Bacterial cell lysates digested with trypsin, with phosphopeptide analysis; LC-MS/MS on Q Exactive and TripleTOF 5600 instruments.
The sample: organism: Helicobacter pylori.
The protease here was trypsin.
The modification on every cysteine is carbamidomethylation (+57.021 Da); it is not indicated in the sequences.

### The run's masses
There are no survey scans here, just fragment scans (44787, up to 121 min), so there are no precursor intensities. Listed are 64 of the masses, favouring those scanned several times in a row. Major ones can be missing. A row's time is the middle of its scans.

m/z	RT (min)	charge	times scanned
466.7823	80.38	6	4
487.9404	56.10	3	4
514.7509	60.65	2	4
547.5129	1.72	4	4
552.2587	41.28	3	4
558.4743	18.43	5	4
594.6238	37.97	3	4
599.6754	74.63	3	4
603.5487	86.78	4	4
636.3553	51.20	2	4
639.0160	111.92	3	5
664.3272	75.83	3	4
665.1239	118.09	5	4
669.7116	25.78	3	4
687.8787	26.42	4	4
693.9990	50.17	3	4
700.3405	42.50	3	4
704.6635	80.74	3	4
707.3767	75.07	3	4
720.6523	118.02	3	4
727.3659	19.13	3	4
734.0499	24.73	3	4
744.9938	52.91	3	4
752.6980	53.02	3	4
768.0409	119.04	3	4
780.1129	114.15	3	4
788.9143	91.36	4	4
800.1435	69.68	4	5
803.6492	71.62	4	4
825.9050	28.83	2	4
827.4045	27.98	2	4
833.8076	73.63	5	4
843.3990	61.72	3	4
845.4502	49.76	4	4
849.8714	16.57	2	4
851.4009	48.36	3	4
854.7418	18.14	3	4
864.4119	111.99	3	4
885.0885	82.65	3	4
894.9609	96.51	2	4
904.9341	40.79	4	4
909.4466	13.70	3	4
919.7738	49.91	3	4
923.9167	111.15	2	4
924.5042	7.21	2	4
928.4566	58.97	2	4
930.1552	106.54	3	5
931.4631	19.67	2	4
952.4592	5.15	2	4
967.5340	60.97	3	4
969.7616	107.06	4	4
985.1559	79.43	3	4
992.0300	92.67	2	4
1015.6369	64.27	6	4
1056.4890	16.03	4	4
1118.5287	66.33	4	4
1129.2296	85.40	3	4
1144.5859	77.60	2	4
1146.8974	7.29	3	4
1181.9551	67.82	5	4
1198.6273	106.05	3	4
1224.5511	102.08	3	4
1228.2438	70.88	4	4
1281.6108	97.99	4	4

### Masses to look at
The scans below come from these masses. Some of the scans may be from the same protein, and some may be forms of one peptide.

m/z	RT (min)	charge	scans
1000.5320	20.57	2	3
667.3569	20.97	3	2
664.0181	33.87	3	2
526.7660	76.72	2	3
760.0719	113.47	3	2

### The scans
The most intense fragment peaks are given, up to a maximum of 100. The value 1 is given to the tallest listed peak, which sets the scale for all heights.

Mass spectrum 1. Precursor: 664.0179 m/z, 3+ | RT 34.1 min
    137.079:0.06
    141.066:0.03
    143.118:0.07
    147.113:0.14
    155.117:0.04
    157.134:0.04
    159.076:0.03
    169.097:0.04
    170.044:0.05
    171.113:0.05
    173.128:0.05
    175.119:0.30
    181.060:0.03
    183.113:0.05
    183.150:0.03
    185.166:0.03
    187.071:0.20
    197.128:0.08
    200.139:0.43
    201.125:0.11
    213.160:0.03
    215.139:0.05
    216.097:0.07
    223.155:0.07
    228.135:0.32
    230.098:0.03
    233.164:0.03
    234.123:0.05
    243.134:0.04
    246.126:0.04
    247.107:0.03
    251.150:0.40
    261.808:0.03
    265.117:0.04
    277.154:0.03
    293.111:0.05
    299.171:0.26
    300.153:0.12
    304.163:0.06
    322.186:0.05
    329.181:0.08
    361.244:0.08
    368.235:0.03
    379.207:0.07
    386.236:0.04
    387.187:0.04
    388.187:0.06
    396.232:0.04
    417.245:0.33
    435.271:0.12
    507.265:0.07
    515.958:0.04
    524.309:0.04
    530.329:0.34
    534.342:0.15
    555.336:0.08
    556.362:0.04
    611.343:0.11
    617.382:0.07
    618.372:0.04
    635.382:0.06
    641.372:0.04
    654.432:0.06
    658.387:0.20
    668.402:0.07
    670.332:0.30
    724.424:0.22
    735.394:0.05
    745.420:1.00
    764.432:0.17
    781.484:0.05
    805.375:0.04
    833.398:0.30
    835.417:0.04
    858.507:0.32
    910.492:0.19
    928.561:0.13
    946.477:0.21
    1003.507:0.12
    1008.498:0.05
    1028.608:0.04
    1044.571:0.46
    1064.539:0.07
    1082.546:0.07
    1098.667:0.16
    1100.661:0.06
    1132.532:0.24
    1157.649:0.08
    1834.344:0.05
Proposed peptide: LHQQYYLGEISQIIER - almost certain, 99%
Ions assigned:
- 143.118: internal LG-CO
- 159.076: internal GE-CO
- 171.113: internal LG
- 173.128: internal IS-CO
- 175.119: y1
- 183.113: internal IS-H2O
- 187.071: internal GE
- 201.125: internal IS
- 215.139: internal EI-CO
- 216.097: internal SQ
- 223.155: a2
- 243.134: internal EI
- 251.150: b2
- 277.154: internal YL
- 300.153: internal LGE
- 304.163: y2
- 329.181: internal ISQ
- 379.207: b3
- 387.187: internal GEIS
- 417.245: y3
- 507.265: b4
- 530.329: y4
- 641.372: y5-NH3
- 658.387: y5
- 670.332: b5
- 745.420: y6
- 833.398: b6
- 858.507: y7
- 946.477: b7
- 1003.507: b8
- 1044.571: y9
- 1132.532: b9
- 1157.649: y10

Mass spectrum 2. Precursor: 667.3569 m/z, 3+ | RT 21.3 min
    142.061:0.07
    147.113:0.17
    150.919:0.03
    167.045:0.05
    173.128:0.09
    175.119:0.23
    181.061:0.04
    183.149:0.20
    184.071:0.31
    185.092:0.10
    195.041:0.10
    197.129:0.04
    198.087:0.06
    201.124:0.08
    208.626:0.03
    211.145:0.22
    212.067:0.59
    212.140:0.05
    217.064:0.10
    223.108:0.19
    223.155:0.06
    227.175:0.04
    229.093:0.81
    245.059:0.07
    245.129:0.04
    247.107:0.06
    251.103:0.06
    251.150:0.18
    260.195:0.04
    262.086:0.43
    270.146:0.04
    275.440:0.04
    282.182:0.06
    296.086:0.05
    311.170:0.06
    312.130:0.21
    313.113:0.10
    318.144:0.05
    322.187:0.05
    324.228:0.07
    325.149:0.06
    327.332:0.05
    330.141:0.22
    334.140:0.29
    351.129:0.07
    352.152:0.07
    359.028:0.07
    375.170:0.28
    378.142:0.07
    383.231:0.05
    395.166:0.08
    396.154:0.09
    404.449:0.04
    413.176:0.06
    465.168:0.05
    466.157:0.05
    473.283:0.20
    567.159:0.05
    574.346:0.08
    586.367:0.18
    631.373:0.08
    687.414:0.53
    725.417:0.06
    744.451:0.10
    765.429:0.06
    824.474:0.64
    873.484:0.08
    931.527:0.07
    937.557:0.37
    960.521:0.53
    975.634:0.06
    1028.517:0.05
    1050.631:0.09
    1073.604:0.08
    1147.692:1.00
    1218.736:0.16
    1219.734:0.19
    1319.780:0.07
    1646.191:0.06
Proposed peptide: NNTTSYTAPILHTLGLQR - almost certain, 99%
Ions assigned:
- 175.119: y1
- 183.149: internal PI-CO
- 211.145: internal PI
- 212.067: b2-NH3
- 223.108: internal SY-CO
- 223.155: internal LH-CO
- 227.175: internal IL
- 229.093: b2
- 251.103: internal SY
- 251.150: internal LH
- 270.146: internal TAP
- 282.182: internal API
- 312.130: b3-H2O
- 313.113: b3-NH3
- 324.228: internal PIL
- 330.141: b3
- 334.140: internal TSY-H2O
- 352.152: internal TSY
- 383.231: internal TAPI
- 413.176: b4-H2O
- 473.283: y4
- 574.346: y10^2
- 586.367: y5
- 687.414: y6
- 824.474: y7
- 937.557: y8
- 1147.692: y10
- 1218.736: y11
- 1219.734: y11 13C
- 1319.780: y12

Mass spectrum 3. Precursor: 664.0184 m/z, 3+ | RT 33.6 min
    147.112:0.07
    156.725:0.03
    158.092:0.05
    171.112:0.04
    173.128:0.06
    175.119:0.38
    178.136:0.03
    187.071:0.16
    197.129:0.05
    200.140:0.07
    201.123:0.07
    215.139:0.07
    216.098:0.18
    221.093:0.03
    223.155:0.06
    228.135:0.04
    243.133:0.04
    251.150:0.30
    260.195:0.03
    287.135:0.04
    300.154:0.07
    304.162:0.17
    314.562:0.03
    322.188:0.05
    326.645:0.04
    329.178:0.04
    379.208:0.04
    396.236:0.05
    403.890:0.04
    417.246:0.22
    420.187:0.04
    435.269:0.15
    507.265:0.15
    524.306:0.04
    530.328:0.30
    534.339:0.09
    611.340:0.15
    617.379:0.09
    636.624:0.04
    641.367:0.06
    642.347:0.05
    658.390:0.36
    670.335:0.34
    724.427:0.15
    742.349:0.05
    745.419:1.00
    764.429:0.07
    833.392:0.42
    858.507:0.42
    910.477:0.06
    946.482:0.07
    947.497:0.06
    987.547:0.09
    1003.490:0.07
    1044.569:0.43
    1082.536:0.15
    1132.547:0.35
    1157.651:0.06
Same precursor as scan 1. The peaks in common include that scan's y2, y3, y4, y5, y6, y7, y9 and y10.
Proposed peptide: LHQQYYLGEISQIIER - almost certain, 99%
Ions assigned:
- 158.092: y1-NH3
- 171.112: internal LG
- 173.128: internal IS-CO
- 175.119: y1
- 187.071: internal GE
- 201.123: internal IS
- 215.139: internal EI-CO
- 216.098: internal SQ
- 223.155: a2
- 243.133: internal EI
- 251.150: b2
- 287.135: y2-NH3
- 300.154: internal LGE
- 304.162: y2
- 379.208: b3
- 417.246: y3
- 420.187: internal QQY
- 507.265: b4
- 530.328: y4
- 641.367: y5-NH3
- 658.390: y5
- 670.335: b5
- 745.419: y6
- 833.392: b6
- 858.507: y7
- 946.482: b7
- 987.547: y8
- 1003.490: b8
- 1044.569: y9
- 1132.547: b9
- 1157.651: y10

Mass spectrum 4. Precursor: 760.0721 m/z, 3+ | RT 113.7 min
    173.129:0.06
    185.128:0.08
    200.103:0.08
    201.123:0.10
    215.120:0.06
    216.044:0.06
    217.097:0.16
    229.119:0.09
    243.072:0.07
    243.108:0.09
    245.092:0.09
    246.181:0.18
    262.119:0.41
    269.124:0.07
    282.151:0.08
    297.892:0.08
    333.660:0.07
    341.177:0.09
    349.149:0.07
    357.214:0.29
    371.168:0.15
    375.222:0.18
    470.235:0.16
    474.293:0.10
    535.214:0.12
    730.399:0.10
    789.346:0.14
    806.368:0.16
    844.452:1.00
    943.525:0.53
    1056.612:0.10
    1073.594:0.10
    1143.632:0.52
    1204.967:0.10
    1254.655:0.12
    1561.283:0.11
Proposed peptide: FNSADISALAQSLINQQVEVK with an M+3 precursor - highly likely, 90%
Ions assigned:
- 173.129: internal IS-CO
- 185.128: internal AL
- 200.103: internal AQ
- 201.123: internal IS
- 229.119: internal DI
- 243.108: internal NQ
- 245.092: b2-NH3
- 246.181: y2
- 262.119: b2
- 349.149: b3
- 357.214: y3-H2O
- 371.168: internal NQQ
- 375.222: y3
- 470.235: internal NQQV
- 474.293: y4
- 535.214: b5
- 789.346: b8-NH3
- 806.368: b8
- 844.452: y7

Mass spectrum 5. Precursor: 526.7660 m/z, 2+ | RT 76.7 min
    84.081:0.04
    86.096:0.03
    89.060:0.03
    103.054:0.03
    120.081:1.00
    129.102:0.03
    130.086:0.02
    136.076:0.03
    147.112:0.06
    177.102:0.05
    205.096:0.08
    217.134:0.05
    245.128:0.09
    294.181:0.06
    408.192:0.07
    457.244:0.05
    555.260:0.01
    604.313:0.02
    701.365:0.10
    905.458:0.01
Proposed peptide: FGFPFYFK - almost certain, 99%
Ions assigned:
- 84.081: immonium K-NH3
- 120.081: immonium F
- 129.102: y1-H2O
- 130.086: y1-NH3
- 136.076: immonium Y
- 147.112: y1
- 177.102: a2
- 205.096: b2
- 217.134: internal FP-CO
- 245.128: internal FP
- 294.181: y2
- 408.192: internal PFY
- 457.244: y3
- 555.260: internal FPFY
- 604.313: y4
- 701.365: y5
- 905.458: y7

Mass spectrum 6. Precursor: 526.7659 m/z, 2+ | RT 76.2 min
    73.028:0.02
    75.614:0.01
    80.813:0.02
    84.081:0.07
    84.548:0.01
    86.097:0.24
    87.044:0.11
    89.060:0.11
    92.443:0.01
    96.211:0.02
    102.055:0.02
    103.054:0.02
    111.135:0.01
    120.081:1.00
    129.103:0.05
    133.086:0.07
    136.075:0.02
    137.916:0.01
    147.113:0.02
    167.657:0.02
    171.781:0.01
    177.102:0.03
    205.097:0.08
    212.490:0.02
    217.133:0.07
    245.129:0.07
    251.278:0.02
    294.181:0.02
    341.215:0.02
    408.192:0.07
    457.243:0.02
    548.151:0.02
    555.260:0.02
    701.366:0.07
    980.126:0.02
Same precursor as scan 5. Recurring here: that scan's b2, y1, y2, y3 and y5.
Proposed peptide: FGFPFYFK - almost certain, 98%
Ions assigned:
- 84.081: immonium K-NH3
- 120.081: immonium F
- 129.103: y1-H2O
- 136.075: immonium Y
- 147.113: y1
- 177.102: a2
- 205.097: b2
- 217.133: internal FP-CO
- 245.129: internal FP
- 294.181: y2
- 408.192: internal PFY
- 457.243: y3
- 555.260: internal FPFY
- 701.366: y5

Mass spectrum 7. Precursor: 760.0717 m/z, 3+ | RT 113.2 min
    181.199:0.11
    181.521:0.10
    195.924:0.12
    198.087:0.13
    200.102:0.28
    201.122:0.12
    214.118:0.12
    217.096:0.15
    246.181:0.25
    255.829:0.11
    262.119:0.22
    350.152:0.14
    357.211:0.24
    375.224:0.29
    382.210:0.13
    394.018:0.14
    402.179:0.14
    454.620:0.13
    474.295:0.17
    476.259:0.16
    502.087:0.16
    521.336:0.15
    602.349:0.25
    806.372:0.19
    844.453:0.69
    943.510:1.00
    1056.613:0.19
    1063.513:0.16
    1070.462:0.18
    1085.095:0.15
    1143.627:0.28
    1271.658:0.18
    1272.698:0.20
Proposed peptide: FNSADISALAQSLINQQVEVK with an M+3 precursor - highly likely, 90%
Ions assigned:
- 246.181: y2
- 262.119: b2
- 357.211: y3-H2O
- 375.224: y3
- 402.179: b4-H2O
- 474.295: y4
- 602.349: y5
- 806.372: b8
- 844.453: y7

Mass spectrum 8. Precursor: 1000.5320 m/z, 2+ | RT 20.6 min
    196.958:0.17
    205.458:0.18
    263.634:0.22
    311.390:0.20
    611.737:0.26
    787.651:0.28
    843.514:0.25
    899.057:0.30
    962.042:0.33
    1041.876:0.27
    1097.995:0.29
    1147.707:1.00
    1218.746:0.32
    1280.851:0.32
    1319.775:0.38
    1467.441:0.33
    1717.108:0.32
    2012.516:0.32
Same neutral mass as scan 2, in a different charge state. Recurring here: scan 2's y10, y11 and y12.
Proposed peptide: NNTTSYTAPILHTLGLQR - about even, 60%
Ions assigned:
- 1147.707: y10
- 1218.746: y11
- 1319.775: y12

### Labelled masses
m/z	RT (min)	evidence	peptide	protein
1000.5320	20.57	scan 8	NNTTSYTAPILHTLGLQR (uncertain)	Alanine--glyoxylate aminotransferase family protein (A0ABD7CCR2) (or a close relative), if the peptide is right
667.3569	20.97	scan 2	NNTTSYTAPILHTLGLQR	Alanine--glyoxylate aminotransferase family protein (A0ABD7CCR2) (or a close relative)
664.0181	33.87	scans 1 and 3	LHQQYYLGEISQIIER	rsmI
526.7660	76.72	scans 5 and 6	FGFPFYFK	DUF1523 domain-containing protein (A0A2T6VYL2)
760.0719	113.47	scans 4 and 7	FNSADISALAQSLINQQVEVK with an M+3 precursor	a variant or close relative of DUF1523 domain-containing protein (A0A2T6VYL2)

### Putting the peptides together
- Scans 4, 5, 6 and 7: 2 peptides of DUF1523 domain-containing protein (C2R72_00290, A0A2T6VYL2) or of its close relatives.